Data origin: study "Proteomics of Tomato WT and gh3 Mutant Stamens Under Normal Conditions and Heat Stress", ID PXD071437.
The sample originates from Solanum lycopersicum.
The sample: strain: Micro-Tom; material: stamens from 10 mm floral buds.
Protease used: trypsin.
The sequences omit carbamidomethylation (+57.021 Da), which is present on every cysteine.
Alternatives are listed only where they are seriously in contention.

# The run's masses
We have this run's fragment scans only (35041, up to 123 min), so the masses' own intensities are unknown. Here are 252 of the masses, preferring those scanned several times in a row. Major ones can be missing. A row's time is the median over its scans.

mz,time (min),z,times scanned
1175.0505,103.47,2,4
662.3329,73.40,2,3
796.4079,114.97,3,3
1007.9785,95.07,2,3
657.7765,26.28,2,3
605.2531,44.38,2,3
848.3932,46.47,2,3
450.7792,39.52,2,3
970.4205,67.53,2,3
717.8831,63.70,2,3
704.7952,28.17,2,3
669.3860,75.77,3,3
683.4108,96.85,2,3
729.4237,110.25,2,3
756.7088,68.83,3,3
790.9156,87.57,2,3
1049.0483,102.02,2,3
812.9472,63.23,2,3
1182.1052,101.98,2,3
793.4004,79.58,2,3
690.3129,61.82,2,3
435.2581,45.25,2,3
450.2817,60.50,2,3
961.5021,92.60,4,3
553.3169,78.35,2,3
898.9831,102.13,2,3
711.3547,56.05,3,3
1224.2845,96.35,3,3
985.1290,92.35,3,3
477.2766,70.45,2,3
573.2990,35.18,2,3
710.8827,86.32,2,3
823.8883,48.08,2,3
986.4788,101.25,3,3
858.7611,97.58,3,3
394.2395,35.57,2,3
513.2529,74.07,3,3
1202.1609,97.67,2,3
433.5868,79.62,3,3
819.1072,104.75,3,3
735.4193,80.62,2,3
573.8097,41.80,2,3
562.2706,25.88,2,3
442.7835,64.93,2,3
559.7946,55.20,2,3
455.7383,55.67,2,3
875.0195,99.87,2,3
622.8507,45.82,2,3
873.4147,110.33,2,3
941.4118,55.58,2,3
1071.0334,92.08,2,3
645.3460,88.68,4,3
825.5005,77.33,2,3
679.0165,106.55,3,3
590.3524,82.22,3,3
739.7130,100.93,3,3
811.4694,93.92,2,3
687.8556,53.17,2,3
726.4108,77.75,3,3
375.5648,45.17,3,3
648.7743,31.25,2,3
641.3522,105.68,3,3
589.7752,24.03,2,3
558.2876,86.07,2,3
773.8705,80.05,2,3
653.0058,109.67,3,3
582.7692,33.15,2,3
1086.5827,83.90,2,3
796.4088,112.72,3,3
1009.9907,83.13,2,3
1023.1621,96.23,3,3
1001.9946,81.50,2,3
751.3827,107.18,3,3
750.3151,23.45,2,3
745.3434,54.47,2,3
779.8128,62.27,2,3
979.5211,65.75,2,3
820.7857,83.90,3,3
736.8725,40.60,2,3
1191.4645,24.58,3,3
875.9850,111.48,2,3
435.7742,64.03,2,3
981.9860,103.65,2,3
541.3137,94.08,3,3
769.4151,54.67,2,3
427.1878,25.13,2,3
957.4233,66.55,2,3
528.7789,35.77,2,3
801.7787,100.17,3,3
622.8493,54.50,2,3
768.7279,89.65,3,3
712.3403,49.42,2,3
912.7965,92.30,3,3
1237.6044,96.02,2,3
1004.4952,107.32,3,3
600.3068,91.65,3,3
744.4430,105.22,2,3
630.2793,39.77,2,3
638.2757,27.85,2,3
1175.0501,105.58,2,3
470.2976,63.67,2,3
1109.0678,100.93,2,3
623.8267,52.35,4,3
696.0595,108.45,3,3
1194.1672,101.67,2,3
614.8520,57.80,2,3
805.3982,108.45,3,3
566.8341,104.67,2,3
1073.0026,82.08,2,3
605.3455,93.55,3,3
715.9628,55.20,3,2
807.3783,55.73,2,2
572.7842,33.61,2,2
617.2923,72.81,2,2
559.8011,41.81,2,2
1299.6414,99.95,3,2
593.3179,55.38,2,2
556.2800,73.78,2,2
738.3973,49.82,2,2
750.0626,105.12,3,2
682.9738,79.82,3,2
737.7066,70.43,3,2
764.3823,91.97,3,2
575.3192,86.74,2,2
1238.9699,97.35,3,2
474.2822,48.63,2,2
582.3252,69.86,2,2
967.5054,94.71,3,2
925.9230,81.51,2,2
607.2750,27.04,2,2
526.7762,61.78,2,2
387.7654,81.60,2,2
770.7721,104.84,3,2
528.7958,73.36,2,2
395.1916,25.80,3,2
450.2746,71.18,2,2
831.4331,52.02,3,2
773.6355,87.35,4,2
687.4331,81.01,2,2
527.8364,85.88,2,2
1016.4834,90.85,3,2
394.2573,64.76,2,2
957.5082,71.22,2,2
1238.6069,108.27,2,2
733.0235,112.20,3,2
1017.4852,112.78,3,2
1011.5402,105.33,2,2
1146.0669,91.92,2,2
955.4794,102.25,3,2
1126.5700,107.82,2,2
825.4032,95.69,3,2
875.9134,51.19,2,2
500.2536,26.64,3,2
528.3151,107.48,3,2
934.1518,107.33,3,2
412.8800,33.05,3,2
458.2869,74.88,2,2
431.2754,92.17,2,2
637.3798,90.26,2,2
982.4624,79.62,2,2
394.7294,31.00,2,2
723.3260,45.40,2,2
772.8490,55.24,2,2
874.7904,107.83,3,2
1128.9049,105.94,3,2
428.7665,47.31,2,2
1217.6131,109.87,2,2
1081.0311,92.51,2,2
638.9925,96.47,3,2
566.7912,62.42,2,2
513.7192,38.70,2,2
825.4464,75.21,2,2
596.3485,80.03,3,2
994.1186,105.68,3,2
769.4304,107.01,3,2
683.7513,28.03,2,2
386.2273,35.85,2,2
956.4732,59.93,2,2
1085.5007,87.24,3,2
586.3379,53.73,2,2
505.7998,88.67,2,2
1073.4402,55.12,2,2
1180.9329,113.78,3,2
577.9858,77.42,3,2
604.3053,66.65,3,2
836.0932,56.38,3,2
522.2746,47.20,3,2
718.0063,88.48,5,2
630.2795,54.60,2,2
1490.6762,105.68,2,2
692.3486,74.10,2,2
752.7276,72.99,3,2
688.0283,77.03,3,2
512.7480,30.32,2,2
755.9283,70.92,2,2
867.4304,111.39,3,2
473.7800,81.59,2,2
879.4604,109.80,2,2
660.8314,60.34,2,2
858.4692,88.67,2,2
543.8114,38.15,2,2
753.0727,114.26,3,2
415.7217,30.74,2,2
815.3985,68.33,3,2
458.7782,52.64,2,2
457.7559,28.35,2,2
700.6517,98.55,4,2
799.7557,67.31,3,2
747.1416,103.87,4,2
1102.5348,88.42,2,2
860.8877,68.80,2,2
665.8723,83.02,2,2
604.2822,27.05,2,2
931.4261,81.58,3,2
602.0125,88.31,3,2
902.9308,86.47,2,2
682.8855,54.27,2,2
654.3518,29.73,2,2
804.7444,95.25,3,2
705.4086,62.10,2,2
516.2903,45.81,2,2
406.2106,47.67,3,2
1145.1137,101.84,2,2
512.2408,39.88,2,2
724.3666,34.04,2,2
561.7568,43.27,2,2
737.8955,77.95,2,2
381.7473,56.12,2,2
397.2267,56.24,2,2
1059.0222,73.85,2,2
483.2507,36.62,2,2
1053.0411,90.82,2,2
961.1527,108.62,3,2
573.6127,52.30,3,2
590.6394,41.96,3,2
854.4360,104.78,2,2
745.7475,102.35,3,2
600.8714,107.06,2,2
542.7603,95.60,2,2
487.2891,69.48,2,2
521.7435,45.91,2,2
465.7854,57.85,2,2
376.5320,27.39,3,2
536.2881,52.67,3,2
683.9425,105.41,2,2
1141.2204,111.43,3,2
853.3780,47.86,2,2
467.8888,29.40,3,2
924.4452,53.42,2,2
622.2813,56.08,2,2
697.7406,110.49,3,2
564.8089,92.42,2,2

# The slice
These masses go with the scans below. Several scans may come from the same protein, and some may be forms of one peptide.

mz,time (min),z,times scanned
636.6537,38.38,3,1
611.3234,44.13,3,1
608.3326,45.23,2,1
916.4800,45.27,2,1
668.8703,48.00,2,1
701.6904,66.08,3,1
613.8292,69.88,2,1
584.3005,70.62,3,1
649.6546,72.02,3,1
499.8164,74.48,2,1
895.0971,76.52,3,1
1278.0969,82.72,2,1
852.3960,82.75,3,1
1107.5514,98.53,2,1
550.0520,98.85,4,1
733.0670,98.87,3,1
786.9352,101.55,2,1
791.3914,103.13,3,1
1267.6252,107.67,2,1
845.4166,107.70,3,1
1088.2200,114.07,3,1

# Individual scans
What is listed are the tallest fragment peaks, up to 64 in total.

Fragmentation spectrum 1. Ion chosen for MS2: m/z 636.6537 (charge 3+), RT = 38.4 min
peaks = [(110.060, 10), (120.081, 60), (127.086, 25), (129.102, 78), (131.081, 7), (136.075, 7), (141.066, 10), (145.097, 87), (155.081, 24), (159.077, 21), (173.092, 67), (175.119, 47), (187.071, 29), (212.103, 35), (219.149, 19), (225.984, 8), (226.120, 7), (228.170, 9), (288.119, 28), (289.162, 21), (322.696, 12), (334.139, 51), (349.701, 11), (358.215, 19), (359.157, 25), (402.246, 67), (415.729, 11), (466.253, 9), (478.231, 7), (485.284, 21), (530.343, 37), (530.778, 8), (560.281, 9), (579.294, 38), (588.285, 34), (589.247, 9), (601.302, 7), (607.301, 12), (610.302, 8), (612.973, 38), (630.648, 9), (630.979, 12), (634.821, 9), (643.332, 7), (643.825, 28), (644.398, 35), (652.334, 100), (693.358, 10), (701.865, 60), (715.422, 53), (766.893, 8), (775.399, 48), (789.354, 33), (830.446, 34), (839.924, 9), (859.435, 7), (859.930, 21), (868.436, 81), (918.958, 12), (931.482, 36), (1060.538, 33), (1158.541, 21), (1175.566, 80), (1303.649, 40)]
Peak assignments: 175.12 (y1), 289.16 (y2), 402.25 (y3), 530.34 (y4), 322.70 (y5^2), 715.42 (y6), 358.22 (y6^2), 830.45 (y7), 415.73 (y7^2), 466.25 (y8^2), 1060.54 (y9), 530.78 (y9^2), 1175.57 (y10), 588.29 (y10^2), 1303.65 (y11), 652.33 (y11^2), 701.87 (y12^2), 775.40 (y13^2), 839.92 (y14^2), 560.28 (y14^3), 868.44 (y15^2), 579.29 (y15^3), 918.96 (y16^2), 612.97 (y16^3), 173.09 (b2), 359.16 (b4), 349.70 (y6-NH3^2), 1158.54 (y10-NH3), 643.33 (y11-H2O^2), 643.83 (y11-NH3^2), 693.36 (y12-NH3^2), 766.89 (y13-NH3^2), 859.44 (y15-H2O^2), 859.93 (y15-NH3^2), 155.08 (b2-H2O), 212.10 (b3-H2O), 145.10 (a2), 630.65 (precursor-H2O^3), 630.98 (precursor-NH3^3), 131.08 (internal-TG-CO), 141.07 (internal-TG-H2O), 159.08 (internal-TG), 187.07 (internal-GE), 228.17 (internal-VK), 288.12 (internal-TGE), 334.14 (internal-GEF), 120.08 (Imm-F)
Candidate: ATGEFVKDETDANKLNR
Estimated probability: 99%
Also possible: none
Protein: Coatomer subunit beta (LOC101248531, A0A3Q7IMC4)

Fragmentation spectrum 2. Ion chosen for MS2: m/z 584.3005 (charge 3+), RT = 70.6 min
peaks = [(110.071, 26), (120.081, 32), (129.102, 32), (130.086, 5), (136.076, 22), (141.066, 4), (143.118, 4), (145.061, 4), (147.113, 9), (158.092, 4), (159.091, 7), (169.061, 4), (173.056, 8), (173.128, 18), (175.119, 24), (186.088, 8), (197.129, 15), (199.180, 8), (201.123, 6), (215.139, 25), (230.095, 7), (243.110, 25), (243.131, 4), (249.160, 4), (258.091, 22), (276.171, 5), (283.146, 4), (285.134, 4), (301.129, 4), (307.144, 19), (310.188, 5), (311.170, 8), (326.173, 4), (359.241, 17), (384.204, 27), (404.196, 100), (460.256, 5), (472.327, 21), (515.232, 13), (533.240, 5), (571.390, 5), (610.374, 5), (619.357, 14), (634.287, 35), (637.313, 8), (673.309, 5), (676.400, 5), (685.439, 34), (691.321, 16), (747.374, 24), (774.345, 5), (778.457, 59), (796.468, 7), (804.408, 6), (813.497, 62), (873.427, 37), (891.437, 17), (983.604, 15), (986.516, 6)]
Peak assignments: 147.11 (y1), 307.14 (y2), 404.20 (y3), 533.24 (y4), 634.29 (y5), 747.37 (y6), 384.20 (b3), 691.32 (b6), 804.41 (b7), 891.44 (b8), 129.10 (y1-H2O), 130.09 (y1-NH3), 515.23 (y4-H2O), 673.31 (b6-H2O), 873.43 (b8-H2O), 986.52 (b9-H2O), 145.06 (internal-GS), 173.13 (internal-SI-CO), 197.13 (internal-IT-H2O), 201.12 (internal-SI), 215.14 (internal-IT), 230.10 (internal-PC-CO), 258.09 (internal-PC), 285.13 (internal-FH), 301.13 (internal-HY), 110.07 (Imm-H), 120.08 (Imm-F), 136.08 (Imm-Y)
Candidate: VFHYGSISLITEPCK
Estimated probability: 99%
Also possible: none
Protein: Fructokinase-2 (FRK3, A0A3Q7FAI2)
Likely also present: ANGIQNVLALR (2+), giving 175.12 (y1), 186.09 (b2), 243.11 (b3), 359.24 (y3), 472.33 (y4), 571.39 (y5), 685.44 (y6), 813.50 (y7), 983.60 (y9)

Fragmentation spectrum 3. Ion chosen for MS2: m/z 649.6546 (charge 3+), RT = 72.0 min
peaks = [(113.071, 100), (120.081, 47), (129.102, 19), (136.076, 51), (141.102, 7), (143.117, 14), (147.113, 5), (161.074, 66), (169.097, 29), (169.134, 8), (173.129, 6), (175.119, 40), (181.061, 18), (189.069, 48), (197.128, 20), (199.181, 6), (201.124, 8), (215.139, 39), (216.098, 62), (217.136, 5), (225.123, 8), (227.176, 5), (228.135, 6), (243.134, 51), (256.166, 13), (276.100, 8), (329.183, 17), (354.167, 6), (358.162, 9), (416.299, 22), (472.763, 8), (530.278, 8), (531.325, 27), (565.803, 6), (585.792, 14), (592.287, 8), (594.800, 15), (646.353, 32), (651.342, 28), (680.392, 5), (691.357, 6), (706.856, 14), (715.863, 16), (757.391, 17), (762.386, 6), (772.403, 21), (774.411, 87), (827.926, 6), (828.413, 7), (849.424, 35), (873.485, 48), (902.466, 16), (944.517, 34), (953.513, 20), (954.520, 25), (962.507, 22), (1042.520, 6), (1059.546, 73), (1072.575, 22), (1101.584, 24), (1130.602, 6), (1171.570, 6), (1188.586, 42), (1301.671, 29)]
Peak assignments: 175.12 (y1), 416.30 (y3), 531.33 (y4), 646.35 (y5), 774.41 (y6), 873.49 (y7), 944.52 (y8), 472.76 (y8^2), 1059.55 (y9), 530.28 (y9^2), 1188.59 (y10), 594.80 (y10^2), 1301.67 (y11), 651.34 (y11^2), 715.86 (y12^2), 772.40 (y13^2), 189.07 (b2), 276.10 (b3), 757.39 (y6-NH3), 1042.52 (y9-NH3), 1171.57 (y10-NH3), 585.79 (y10-H2O^2), 706.86 (y12-H2O^2), 827.93 (y14-NH3^2), 161.07 (a2), 215.14 (internal-LE-CO), 216.10 (internal-SQ), 225.12 (internal-LE-H2O), 228.14 (internal-VQ), 243.13 (internal-LE), 329.18 (internal-SQL), 358.16 (internal-LED)
Candidate: GMSQLELEDAVQDDLKR
Estimated probability: 99%
Also possible: none
Protein: Coatomer subunit beta (LOC101248531, A0A3Q7IMC4)

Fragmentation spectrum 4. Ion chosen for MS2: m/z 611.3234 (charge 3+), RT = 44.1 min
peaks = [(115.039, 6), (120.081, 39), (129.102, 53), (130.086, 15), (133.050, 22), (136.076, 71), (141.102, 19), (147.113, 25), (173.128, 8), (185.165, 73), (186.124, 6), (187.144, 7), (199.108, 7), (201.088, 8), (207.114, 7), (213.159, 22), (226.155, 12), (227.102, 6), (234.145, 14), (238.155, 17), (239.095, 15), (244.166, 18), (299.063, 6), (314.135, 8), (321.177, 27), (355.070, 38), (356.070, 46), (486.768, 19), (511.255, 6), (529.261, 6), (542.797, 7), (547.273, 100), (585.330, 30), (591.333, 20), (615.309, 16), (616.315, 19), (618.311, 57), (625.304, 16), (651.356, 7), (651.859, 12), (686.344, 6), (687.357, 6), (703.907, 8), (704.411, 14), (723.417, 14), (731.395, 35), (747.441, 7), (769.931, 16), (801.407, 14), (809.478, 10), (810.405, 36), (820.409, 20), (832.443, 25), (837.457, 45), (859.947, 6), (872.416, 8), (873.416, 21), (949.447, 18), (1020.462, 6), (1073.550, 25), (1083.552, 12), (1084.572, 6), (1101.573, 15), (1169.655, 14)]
Peak assignments: 147.11 (y1), 234.15 (y2), 321.18 (y3), 547.27 (y5), 618.31 (y6), 731.40 (y7), 832.44 (y8), 810.41 (y14^2), 859.95 (y15^2), 213.16 (b2), 723.42 (b6), 837.46 (b7), 1101.57 (b9), 129.10 (y1-H2O), 130.09 (y1-NH3), 529.26 (y5-H2O), 801.41 (y14-H2O^2), 1083.55 (b9-H2O), 185.17 (a2), 199.11 (internal-PE-CO), 227.10 (internal-PE), 314.14 (internal-PES), 136.08 (Imm-Y)
Candidate: LVERPQNYTIAPESSK
Estimated probability: 50%
Also possible: LVERPQNYTLAPESSK (50%)
These differ only by I and L, which have the same mass.
Protein: Coatomer subunit beta (LOC101248531, A0A3Q7IMC4)

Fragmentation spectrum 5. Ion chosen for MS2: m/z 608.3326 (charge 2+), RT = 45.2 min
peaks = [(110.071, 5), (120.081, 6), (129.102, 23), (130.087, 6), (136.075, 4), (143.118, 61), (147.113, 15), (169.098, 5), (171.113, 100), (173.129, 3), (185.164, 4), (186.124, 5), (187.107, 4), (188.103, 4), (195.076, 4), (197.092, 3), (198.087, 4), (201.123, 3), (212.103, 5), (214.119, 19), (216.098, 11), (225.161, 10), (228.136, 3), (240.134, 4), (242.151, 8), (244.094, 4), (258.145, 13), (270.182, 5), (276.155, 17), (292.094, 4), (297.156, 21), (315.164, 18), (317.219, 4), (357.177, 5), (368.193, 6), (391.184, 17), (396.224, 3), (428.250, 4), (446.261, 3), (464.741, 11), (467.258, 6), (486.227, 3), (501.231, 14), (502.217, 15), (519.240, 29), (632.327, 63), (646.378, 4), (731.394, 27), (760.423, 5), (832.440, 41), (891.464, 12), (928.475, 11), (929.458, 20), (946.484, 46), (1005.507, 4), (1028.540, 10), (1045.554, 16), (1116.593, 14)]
Peak assignments: 147.11 (y1), 276.16 (y2), 391.18 (y3), 519.24 (y4), 632.33 (y5), 731.39 (y6), 832.44 (y7), 946.48 (y8), 1045.55 (y9), 1116.59 (y10), 171.11 (b2), 270.18 (b3), 129.10 (y1-H2O), 130.09 (y1-NH3), 258.15 (y2-H2O), 501.23 (y4-H2O), 502.22 (y4-NH3), 928.48 (y8-H2O), 929.46 (y8-NH3), 464.74 (y8-H2O^2), 467.26 (b5-H2O), 143.12 (a2), 173.13 (internal-TV-CO), 186.12 (internal-VN-CO), 188.10 (internal-NT-CO), 198.09 (internal-NT-H2O), 201.12 (internal-TV), 214.12 (internal-VN), 216.10 (internal-NT), 242.15 (internal-IQ), 244.09 (internal-QD), 297.16 (internal-VNT-H2O), 315.16 (internal-VNT), 357.18 (internal-IQD), 428.25 (internal-NTVI)
Candidate: VAVNTVIQDEK
Estimated probability: 99%
Also possible: none
Protein: Coatomer subunit beta (LOC101248531, A0A3Q7IMC4)

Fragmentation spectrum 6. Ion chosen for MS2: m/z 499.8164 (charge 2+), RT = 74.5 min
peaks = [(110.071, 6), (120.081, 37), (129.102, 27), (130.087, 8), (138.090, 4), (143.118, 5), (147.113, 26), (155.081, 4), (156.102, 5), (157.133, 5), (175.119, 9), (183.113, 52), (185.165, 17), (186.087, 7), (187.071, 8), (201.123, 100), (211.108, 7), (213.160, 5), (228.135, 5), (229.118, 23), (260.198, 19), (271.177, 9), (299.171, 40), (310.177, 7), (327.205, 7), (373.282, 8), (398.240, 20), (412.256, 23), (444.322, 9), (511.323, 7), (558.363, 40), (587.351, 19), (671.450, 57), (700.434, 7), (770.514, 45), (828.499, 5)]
Peak assignments: 147.11 (y1), 260.20 (y2), 373.28 (y3), 444.32 (y4), 558.36 (y5), 671.45 (y6), 770.51 (y7), 229.12 (b2), 129.10 (y1-H2O), 130.09 (y1-NH3), 211.11 (b2-H2O), 310.18 (b3-H2O), 201.12 (a2), 185.17 (internal-VL-CO), 186.09 (internal-NA), 213.16 (internal-VL), 228.14 (internal-LN), 299.17 (internal-LNA), 327.21 (internal-VLN), 398.24 (internal-VLNA), 412.26 (internal-LNAL)
Candidate: EVVLNALLK
Estimated probability: 99%
Also possible: none
Protein: Fructokinase-2 (FRK3, A0A3Q7FAI2)

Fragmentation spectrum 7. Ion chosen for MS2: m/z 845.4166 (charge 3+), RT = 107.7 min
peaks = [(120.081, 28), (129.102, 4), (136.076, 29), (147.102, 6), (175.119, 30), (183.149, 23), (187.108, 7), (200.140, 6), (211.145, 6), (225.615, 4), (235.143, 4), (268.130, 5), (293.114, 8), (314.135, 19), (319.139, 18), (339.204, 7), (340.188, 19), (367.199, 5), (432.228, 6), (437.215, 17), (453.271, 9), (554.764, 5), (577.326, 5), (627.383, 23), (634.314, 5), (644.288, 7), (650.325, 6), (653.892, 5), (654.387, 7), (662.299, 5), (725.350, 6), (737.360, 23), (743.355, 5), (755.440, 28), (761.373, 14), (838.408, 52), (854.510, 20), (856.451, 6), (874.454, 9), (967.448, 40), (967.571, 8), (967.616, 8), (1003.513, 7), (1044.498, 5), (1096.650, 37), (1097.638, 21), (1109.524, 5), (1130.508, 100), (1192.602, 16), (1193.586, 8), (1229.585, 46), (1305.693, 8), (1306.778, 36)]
Peak assignments: 175.12 (y1), 437.22 (y3), 650.33 (y5), 737.36 (y6), 838.41 (y7), 967.45 (y8), 1130.51 (y9), 1229.59 (y10), 187.11 (b2), 662.30 (b7), 761.37 (b8), 874.45 (b9), 1192.60 (b12), 644.29 (b7-H2O), 743.36 (b8-H2O), 856.45 (b9-H2O), 1003.51 (b10-H2O), 293.11 (internal-YE), 319.14 (internal-FGN), 432.23 (internal-IFGN), 120.08 (Imm-F), 136.08 (Imm-Y)
Candidate: VSSTETGVIFGNIVYETSNVFDR
Estimated probability: 99%
Also possible: none
Protein: Coatomer subunit beta (LOC101248531, A0A3Q7IMC4)

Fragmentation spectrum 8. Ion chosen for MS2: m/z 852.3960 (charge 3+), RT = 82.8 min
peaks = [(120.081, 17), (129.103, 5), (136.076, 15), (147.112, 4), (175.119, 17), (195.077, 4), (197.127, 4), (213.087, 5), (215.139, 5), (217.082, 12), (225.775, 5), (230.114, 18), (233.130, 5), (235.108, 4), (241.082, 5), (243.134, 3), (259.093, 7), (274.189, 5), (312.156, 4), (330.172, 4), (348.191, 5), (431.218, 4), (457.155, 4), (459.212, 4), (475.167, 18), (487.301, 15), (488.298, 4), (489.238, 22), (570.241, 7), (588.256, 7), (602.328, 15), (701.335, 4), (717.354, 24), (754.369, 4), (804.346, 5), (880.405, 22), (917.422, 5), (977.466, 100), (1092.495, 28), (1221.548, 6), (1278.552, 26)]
Peak assignments: 175.12 (y1), 274.19 (y2), 487.30 (y4), 602.33 (y5), 717.35 (y6), 880.41 (y7), 977.47 (y8), 489.24 (y8^2), 1092.50 (y9), 1221.55 (y10), 1278.55 (y11), 330.17 (b3), 459.21 (b4), 588.26 (b5), 701.34 (b6), 312.16 (b3-H2O), 570.24 (b5-H2O), 917.42 (b8-H2O), 431.22 (a4), 197.13 (internal-LT-H2O), 213.09 (internal-DP), 215.14 (internal-LT), 217.08 (internal-SE), 230.11 (internal-TQ), 235.11 (internal-SF), 241.08 (internal-EE-H2O), 243.13 (internal-EI), 259.09 (internal-EE), 348.19 (internal-ISF), 475.17 (internal-SEEE), 120.08 (Imm-F), 136.08 (Imm-Y)
Candidate: ISEEEISFLTQGEDPYDDNVVR
Estimated probability: 99%
Also possible: none
Protein: Fructokinase-2 (FRK3, A0A3Q7FAI2)

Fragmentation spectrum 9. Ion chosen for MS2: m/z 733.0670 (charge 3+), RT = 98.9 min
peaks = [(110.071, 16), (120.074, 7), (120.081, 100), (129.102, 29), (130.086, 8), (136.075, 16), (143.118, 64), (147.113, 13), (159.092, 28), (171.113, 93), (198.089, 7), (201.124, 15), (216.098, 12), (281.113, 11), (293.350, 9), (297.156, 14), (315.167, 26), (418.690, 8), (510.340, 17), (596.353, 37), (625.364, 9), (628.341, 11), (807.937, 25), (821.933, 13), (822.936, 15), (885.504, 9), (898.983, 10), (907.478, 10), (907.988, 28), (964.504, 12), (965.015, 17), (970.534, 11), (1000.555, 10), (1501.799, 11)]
Peak assignments: 147.11 (y1), 510.34 (y4), 625.36 (y5), 885.50 (y7), 1000.56 (y8), 907.48 (y15^2), 964.50 (y16^2), 171.11 (b2), 129.10 (y1-H2O), 130.09 (y1-NH3), 898.98 (y15-NH3^2), 143.12 (a2), 201.12 (internal-TV), 216.10 (internal-NT), 297.16 (internal-VNT-H2O), 315.17 (internal-VNT), 110.07 (Imm-H), 120.08 (Imm-F), 965.02 (y16^2+i)
Candidate: VAVNTVIQDEKDFLDHIIK
Estimated probability: 90%
Also possible: none
Protein: Coatomer subunit beta (LOC101248531, A0A3Q7IMC4)

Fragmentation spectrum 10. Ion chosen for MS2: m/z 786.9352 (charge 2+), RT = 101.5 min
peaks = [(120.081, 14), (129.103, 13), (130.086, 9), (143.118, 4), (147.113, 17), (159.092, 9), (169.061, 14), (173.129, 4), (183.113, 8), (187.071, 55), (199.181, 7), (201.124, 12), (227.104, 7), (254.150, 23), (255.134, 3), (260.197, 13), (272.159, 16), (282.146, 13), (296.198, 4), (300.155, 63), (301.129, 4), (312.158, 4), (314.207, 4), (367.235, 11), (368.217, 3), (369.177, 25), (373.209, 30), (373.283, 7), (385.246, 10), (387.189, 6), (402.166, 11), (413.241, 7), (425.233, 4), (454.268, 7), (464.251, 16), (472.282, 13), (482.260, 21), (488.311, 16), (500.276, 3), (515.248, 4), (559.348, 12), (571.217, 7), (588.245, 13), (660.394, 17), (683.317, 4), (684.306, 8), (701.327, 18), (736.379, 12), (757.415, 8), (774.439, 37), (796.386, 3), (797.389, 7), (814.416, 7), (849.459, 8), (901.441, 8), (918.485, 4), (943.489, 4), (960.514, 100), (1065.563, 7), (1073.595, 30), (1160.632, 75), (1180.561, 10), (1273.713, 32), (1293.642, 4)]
Peak assignments: 147.11 (y1), 260.20 (y2), 373.28 (y3), 488.31 (y4), 559.35 (y5), 660.39 (y6), 774.44 (y7), 960.51 (y8), 1073.60 (y9), 1160.63 (y10), 1273.71 (y11), 187.07 (b2), 300.16 (b3), 413.24 (b4), 500.28 (b5), 129.10 (y1-H2O), 130.09 (y1-NH3), 757.42 (y7-NH3), 943.49 (y8-NH3), 169.06 (b2-H2O), 282.15 (b3-H2O), 482.26 (b5-H2O), 272.16 (a3), 385.25 (a4), 173.13 (internal-LS-CO), 183.11 (internal-LS-H2O), 201.12 (internal-LS), 296.20 (internal-ILS-H2O), 301.13 (internal-WN), 314.21 (internal-ILS), 402.17 (internal-NTAD), 159.09 (Imm-W)
Candidate: EGILSIWNTADIIK
Estimated probability: 99%
Also possible: none
Protein: Fructokinase-2 (FRK3, A0A3Q7FAI2)

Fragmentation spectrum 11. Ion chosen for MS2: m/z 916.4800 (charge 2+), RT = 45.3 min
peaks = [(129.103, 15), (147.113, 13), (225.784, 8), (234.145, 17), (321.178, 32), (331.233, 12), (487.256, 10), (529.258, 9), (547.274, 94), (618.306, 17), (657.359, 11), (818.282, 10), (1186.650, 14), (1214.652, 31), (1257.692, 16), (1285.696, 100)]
Peak assignments: 147.11 (y1), 234.15 (y2), 321.18 (y3), 547.27 (y5), 618.31 (y6), 1214.65 (b10), 1285.70 (b11), 129.10 (y1-H2O), 529.26 (y5-H2O), 1257.69 (a11)
Candidate: LVERPQNYTIAPESSK
Estimated probability: 45%
Also possible: LVERPQNYTLAPESSK (45%)
These differ only by I and L, which have the same mass.
Protein: Coatomer subunit beta (LOC101248531, A0A3Q7IMC4)

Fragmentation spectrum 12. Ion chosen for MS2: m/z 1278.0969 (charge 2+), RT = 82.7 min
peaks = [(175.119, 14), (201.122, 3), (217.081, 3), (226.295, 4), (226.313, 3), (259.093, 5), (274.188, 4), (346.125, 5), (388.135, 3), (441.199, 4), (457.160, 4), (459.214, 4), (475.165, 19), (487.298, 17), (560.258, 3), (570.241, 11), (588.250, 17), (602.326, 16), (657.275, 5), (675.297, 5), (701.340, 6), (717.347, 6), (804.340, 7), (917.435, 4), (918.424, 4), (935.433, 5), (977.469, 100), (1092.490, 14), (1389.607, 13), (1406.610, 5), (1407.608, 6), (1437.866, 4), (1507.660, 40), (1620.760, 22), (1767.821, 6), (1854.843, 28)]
The same neutral mass as scan 8, in a different charge state and at about the same time. The peaks in common include scan 8's b6, y1, y2, y4, y5, y6, y8 and y9.
Peak assignments: 175.12 (y1), 274.19 (y2), 487.30 (y4), 602.33 (y5), 717.35 (y6), 977.47 (y8), 1092.49 (y9), 1406.61 (y12), 1507.66 (y13), 1620.76 (y14), 1767.82 (y15), 1854.84 (y16), 201.12 (b2), 459.21 (b4), 588.25 (b5), 701.34 (b6), 935.43 (b8), 1389.61 (y12-NH3), 441.20 (b4-H2O), 570.24 (b5-H2O), 917.44 (b8-H2O), 560.26 (a5), 217.08 (internal-SE), 259.09 (internal-EE), 346.13 (internal-SEE), 388.14 (internal-EEE), 475.17 (internal-SEEE), 1407.61 (y12+i)
Candidate: ISEEEISFLTQGEDPYDDNVVR
Estimated probability: 99%
Also possible: none
Protein: Fructokinase-2 (FRK3, A0A3Q7FAI2)

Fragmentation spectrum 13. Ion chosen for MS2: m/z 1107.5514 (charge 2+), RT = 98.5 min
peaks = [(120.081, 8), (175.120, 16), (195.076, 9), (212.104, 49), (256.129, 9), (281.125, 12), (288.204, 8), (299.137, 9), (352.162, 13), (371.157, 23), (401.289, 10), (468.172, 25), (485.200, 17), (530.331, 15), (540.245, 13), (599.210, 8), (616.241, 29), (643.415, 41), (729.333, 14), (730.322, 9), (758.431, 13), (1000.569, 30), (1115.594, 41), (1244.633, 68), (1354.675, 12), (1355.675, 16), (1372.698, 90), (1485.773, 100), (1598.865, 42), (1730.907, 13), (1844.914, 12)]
Peak assignments: 175.12 (y1), 288.20 (y2), 401.29 (y3), 530.33 (y4), 643.42 (y5), 1000.57 (y8), 1115.59 (y9), 1244.63 (y10), 1372.70 (y11), 1485.77 (y12), 1598.87 (y13), 212.10 (b2), 299.14 (b3), 485.20 (b5), 616.24 (b6), 729.33 (b7), 1354.68 (y11-H2O), 1355.68 (y11-NH3), 195.08 (b2-NH3), 281.13 (b3-H2O), 352.16 (b4-H2O), 468.17 (b5-NH3), 599.21 (b6-NH3), 256.13 (internal-PSA), 371.16 (internal-PSAD)
Candidate: NPSADMLLQEDELDLELIR
Estimated probability: 99%
Also possible: none
Protein: Fructokinase-2 (FRK3, A0A3Q7FAI2)

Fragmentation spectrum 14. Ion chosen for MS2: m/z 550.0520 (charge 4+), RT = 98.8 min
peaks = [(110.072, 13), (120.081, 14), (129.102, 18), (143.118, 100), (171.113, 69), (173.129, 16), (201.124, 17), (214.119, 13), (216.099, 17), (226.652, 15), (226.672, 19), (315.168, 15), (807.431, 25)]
Peak assignments: 807.43 (y13^2), 171.11 (b2), 129.10 (y1-H2O), 143.12 (a2), 173.13 (internal-TV-CO), 201.12 (internal-TV), 214.12 (internal-VN), 216.10 (internal-NT), 315.17 (internal-VNT), 110.07 (Imm-H), 120.08 (Imm-F)
Candidate: VAVNTVIQDEKDFLDHIIK
Estimated probability: 60%
Also possible: none
Protein: Coatomer subunit beta (LOC101248531, A0A3Q7IMC4), if the peptide is right

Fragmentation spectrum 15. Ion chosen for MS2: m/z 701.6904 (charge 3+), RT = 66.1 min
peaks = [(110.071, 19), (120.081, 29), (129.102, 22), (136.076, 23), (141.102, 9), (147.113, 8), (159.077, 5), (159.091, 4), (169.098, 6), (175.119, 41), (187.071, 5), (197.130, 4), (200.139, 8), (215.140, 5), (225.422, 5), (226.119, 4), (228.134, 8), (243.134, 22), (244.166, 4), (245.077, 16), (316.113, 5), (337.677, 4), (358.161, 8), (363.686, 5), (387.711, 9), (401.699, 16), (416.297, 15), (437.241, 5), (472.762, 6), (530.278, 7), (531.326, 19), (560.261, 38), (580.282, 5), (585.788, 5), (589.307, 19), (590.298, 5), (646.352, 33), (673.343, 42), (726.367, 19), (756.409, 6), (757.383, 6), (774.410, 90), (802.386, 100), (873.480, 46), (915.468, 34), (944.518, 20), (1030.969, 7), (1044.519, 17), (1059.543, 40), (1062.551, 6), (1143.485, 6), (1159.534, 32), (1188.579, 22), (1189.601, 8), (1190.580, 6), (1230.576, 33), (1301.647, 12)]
Compared with scan 3, the neutral mass is about 156.11 Da heavier. Recurring here: that scan's y5, y6, y7, y8, y8^2, y9, y9^2 and y10.
Peak assignments: 175.12 (y1), 416.30 (y3), 531.33 (y4), 646.35 (y5), 774.41 (y6), 387.71 (y6^2), 873.48 (y7), 437.24 (y7^2), 944.52 (y8), 472.76 (y8^2), 1059.54 (y9), 530.28 (y9^2), 1188.58 (y10), 560.26 (b5), 673.34 (b6), 802.39 (b7), 401.70 (b7^2), 915.47 (b8), 1044.52 (b9), 1159.53 (b10), 580.28 (b10^2), 1230.58 (b11), 200.14 (y3-NH3^2), 756.41 (y6-H2O), 757.38 (y6-NH3), 585.79 (y10-H2O^2), 159.08 (internal-DA-CO), 187.07 (internal-DA), 215.14 (internal-LE-CO), 228.13 (internal-VQ), 243.13 (internal-LE), 245.08 (internal-ED), 316.11 (internal-EDA), 358.16 (internal-LED)
Candidate: RGMSQLELEDAVQDDLKR
Estimated probability: 99%
Also possible: none
Protein: Coatomer subunit beta (LOC101248531, A0A3Q7IMC4)

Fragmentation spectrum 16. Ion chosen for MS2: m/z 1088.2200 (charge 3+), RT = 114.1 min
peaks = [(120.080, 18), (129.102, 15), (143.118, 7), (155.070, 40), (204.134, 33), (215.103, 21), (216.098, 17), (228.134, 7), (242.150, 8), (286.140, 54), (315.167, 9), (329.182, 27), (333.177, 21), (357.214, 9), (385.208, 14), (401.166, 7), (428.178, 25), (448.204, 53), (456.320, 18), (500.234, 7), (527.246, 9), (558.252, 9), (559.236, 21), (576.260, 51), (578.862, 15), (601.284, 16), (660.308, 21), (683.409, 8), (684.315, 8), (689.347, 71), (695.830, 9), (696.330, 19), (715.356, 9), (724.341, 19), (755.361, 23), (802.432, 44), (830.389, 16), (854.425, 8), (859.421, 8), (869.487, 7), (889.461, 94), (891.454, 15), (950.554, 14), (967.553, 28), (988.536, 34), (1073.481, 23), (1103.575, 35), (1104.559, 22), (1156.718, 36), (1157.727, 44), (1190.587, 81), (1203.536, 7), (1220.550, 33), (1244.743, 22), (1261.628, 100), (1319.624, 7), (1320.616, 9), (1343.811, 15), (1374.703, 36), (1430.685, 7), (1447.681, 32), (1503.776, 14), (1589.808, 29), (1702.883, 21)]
Peak assignments: 204.13 (y2), 333.18 (y3), 448.20 (y4), 576.26 (y5), 689.35 (y6), 802.43 (y7), 889.46 (y8), 988.54 (y9), 1103.58 (y10), 1190.59 (y11), 1261.63 (y12), 1374.70 (y13), 1589.81 (y15), 1702.88 (y16), 215.10 (b2), 286.14 (b3), 385.21 (b4), 500.23 (b5), 601.28 (b6), 830.39 (b9), 1073.48 (b12), 1220.55 (b13), 1319.62 (b14), 1447.68 (b16), 129.10 (y1-H2O), 315.17 (y3-H2O), 558.25 (y5-H2O), 559.24 (y5-NH3), 684.32 (b7-H2O), 357.21 (a4), 216.10 (internal-SQ), 228.13 (internal-VAG), 242.15 (internal-QL), 329.18 (internal-LSQ), 401.17 (internal-DAVD), 120.08 (Imm-F), 1320.62 (b14+i)
Candidate: VDAVDTTGAGDAFVAGILSQLASDVSLLQDEGK
Estimated probability: 99%
Also possible: none
Protein: Fructokinase-2 (FRK3, A0A3Q7FAI2)
Likely also present: IVATLNAGQVPSQDVVEVVVSPPFVFLPLVK (3+), giving 456.32 (y4), 683.41 (b7), 967.55 (b10), 1156.72 (y10)

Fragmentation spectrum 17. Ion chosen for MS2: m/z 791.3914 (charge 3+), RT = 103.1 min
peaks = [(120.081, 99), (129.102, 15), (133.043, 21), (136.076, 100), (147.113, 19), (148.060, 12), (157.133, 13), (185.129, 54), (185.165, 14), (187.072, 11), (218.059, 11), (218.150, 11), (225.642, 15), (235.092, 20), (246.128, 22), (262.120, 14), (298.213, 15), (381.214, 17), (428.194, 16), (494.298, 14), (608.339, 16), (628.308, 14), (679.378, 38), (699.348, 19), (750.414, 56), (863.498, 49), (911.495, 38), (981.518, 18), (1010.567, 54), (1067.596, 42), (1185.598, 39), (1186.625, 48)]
Peak assignments: 147.11 (y1), 218.15 (y2), 381.21 (y3), 494.30 (y4), 608.34 (y5), 679.38 (y6), 750.41 (y7), 863.50 (y8), 1010.57 (y9), 1067.60 (y10), 129.10 (y1-H2O), 428.19 (b4-H2O), 628.31 (b6-H2O), 699.35 (b7-H2O), 133.04 (a1), 246.13 (a2), 157.13 (internal-AL-CO), 185.13 (internal-AL), 187.07 (internal-EG), 218.06 (internal-CG), 120.08 (Imm-F), 136.08 (Imm-Y)
Candidate: CLTALSALEGECGFLAANLYAK
Estimated probability: 90%
Also possible: none
Protein: Coatomer subunit beta (LOC101248531, A0A3Q7IMC4)

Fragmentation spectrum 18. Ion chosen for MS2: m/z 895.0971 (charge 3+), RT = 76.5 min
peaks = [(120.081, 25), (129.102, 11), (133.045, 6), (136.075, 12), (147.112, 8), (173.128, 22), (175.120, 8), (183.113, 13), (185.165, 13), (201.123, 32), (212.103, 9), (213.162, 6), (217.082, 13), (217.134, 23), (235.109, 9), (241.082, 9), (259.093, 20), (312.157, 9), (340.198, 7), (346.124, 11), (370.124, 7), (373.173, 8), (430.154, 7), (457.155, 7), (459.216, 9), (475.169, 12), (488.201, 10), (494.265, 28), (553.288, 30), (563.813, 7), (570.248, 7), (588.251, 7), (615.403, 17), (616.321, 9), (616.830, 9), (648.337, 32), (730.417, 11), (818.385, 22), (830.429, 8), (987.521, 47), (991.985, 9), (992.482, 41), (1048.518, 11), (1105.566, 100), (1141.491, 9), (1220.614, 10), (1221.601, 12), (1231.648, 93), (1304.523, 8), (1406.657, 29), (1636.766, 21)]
Compared with scan 12, this peptide measures about 128.09 Da heavier. The peaks in common include scan 12's b2, b4 and b5. Shifted by that mass: scan 12's y4 to 615.40 (y5 here), y5 to 730.42 (y6 here), y8 to 1105.57 (y9 here).
Peak assignments: 147.11 (y1), 615.40 (y5), 730.42 (y6), 1105.57 (y9), 553.29 (y9^2), 1220.61 (y10), 1406.66 (y12), 818.39 (y14^2), 991.99 (y17^2), 201.12 (b2), 459.22 (b4), 588.25 (b5), 1048.52 (b9), 129.10 (y1-H2O), 183.11 (b2-H2O), 312.16 (b3-H2O), 570.25 (b5-H2O), 173.13 (a2), 217.08 (internal-SE), 235.11 (internal-SF), 241.08 (internal-EE-H2O), 259.09 (internal-EE), 346.12 (internal-SEE), 475.17 (internal-SEEE), 120.08 (Imm-F), 136.08 (Imm-Y)
Candidate: ISEEEISFLTQGEDPYDDNVVRK
Estimated probability: 99%
Also possible: none
Protein: Fructokinase-2 (FRK3, A0A3Q7FAI2)

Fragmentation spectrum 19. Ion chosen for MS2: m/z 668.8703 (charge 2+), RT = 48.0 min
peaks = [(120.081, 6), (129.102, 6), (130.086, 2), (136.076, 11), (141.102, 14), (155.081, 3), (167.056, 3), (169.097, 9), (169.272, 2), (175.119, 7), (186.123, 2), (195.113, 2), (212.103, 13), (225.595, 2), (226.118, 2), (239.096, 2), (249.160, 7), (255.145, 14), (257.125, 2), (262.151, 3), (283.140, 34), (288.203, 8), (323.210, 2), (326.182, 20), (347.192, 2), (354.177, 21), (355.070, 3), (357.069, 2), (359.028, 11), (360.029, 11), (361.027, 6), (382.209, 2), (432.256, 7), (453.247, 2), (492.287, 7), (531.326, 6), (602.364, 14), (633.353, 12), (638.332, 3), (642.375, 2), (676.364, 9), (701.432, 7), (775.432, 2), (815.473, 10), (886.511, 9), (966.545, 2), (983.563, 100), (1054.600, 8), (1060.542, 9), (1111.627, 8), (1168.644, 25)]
Peak assignments: 175.12 (y1), 262.15 (y2), 432.26 (y4), 531.33 (y5), 602.36 (y6), 701.43 (y7), 815.47 (y8), 886.51 (y9), 983.56 (y10), 492.29 (y10^2), 1054.60 (y11), 1111.63 (y12), 1168.64 (y13), 633.35 (y14^2), 169.10 (b2), 226.12 (b3), 283.14 (b4), 354.18 (b5), 966.55 (y10-NH3), 141.10 (a2), 255.15 (a4), 326.18 (a5), 155.08 (internal-PG), 212.10 (internal-PGG), 382.21 (internal-PANV), 453.25 (internal-PANVA)
Candidate: APGGAPANVAVGISR
Estimated probability: 99%
Also possible: none
Protein: Fructokinase-2 (FRK3, A0A3Q7FAI2)

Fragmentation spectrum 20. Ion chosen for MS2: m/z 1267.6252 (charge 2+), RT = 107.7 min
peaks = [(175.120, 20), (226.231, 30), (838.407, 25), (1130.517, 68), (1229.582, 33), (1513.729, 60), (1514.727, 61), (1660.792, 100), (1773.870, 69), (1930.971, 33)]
The same neutral mass as scan 7, in a different charge state and at about the same time. Shared peaks include scan 7's y1, y7, y9 and y10.
Peak assignments: 175.12 (y1), 838.41 (y7), 1130.52 (y9), 1229.58 (y10), 1513.73 (y13), 1660.79 (y14), 1773.87 (y15), 1514.73 (y13+i)
Candidate: VSSTETGVIFGNIVYETSNVFDR
Estimated probability: 90%
Also possible: none
Protein: Coatomer subunit beta (LOC101248531, A0A3Q7IMC4)

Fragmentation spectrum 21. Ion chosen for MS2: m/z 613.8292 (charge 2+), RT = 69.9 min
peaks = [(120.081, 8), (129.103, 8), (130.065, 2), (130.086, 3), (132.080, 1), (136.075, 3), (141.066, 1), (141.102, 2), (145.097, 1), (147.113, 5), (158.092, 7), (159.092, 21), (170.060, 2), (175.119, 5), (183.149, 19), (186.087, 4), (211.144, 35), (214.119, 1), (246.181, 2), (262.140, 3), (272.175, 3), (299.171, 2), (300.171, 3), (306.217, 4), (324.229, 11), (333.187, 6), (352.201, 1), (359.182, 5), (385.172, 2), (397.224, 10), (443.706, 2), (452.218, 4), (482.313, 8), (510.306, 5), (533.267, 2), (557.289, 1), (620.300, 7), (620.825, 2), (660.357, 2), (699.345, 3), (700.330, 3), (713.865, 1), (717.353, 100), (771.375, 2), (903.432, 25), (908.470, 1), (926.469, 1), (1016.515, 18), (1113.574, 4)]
Peak assignments: 175.12 (y1), 333.19 (y3), 533.27 (y5), 620.30 (y6), 717.35 (y7), 359.18 (y7^2), 903.43 (y8), 452.22 (y8^2), 1016.52 (y9), 1113.57 (y10), 557.29 (y10^2), 211.14 (b2), 324.23 (b3), 510.31 (b4), 158.09 (y1-NH3), 699.35 (y7-H2O), 700.33 (y7-NH3), 443.71 (y8-NH3^2), 306.22 (b3-H2O), 183.15 (a2), 482.31 (a4), 272.18 (internal-LW-CO), 300.17 (internal-LW), 385.17 (internal-PSAE), 397.22 (internal-PLW), 159.09 (Imm-W)
Candidate: LPLWPSAESAR
Estimated probability: 99%
Also possible: none
Protein: Fructokinase-2 (FRK3, A0A3Q7FAI2)

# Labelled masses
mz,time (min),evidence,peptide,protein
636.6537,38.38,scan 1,ATGEFVKDETDANKLNR,Coatomer subunit beta (A0A3Q7IMC4)
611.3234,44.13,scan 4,LVERPQNYTIAPESSK (I or L uncertain),Coatomer subunit beta (A0A3Q7IMC4)
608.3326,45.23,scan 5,VAVNTVIQDEK,Coatomer subunit beta (A0A3Q7IMC4)
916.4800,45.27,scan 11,LVERPQNYTIAPESSK (I or L uncertain),Coatomer subunit beta (A0A3Q7IMC4)
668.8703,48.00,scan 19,APGGAPANVAVGISR,FRK3
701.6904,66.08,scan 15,RGMSQLELEDAVQDDLKR,Coatomer subunit beta (A0A3Q7IMC4)
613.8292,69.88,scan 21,LPLWPSAESAR,FRK3
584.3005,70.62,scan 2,VFHYGSISLITEPCK,FRK3
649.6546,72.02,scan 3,GMSQLELEDAVQDDLKR,Coatomer subunit beta (A0A3Q7IMC4)
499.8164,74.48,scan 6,EVVLNALLK,FRK3
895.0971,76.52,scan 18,ISEEEISFLTQGEDPYDDNVVRK,FRK3
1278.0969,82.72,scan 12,ISEEEISFLTQGEDPYDDNVVR,FRK3
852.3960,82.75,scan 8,ISEEEISFLTQGEDPYDDNVVR,FRK3
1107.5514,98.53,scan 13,NPSADMLLQEDELDLELIR,FRK3
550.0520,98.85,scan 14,VAVNTVIQDEKDFLDHIIK (uncertain),"Coatomer subunit beta (A0A3Q7IMC4), if the peptide is right"
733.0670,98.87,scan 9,VAVNTVIQDEKDFLDHIIK,Coatomer subunit beta (A0A3Q7IMC4)
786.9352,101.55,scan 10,EGILSIWNTADIIK,FRK3
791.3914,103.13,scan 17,CLTALSALEGECGFLAANLYAK,Coatomer subunit beta (A0A3Q7IMC4)
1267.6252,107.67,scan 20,VSSTETGVIFGNIVYETSNVFDR,Coatomer subunit beta (A0A3Q7IMC4)
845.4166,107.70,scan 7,VSSTETGVIFGNIVYETSNVFDR,Coatomer subunit beta (A0A3Q7IMC4)
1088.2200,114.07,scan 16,VDAVDTTGAGDAFVAGILSQLASDVSLLQDEGK,FRK3

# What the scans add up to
- Scans 1, 3, 4, 5, 7, 9, 11, 15, 17 and 20: 8 peptides of Coatomer subunit beta (LOC101248531, A0A3Q7IMC4). These scans cover residues 682-716, 769-784, 792-814, 853-871 and 877-898 of its 948 residues. Scan 14 may belong here too.
- Scans 2, 6, 8, 10, 12, 13, 16, 18, 19 and 21: 9 peptides of Fructokinase-2 (FRK3, A0A3Q7FAI2). These scans cover residues 99-113, 175-193, 197-211, 236-283, 317-349 and 378-386 of its 389 residues.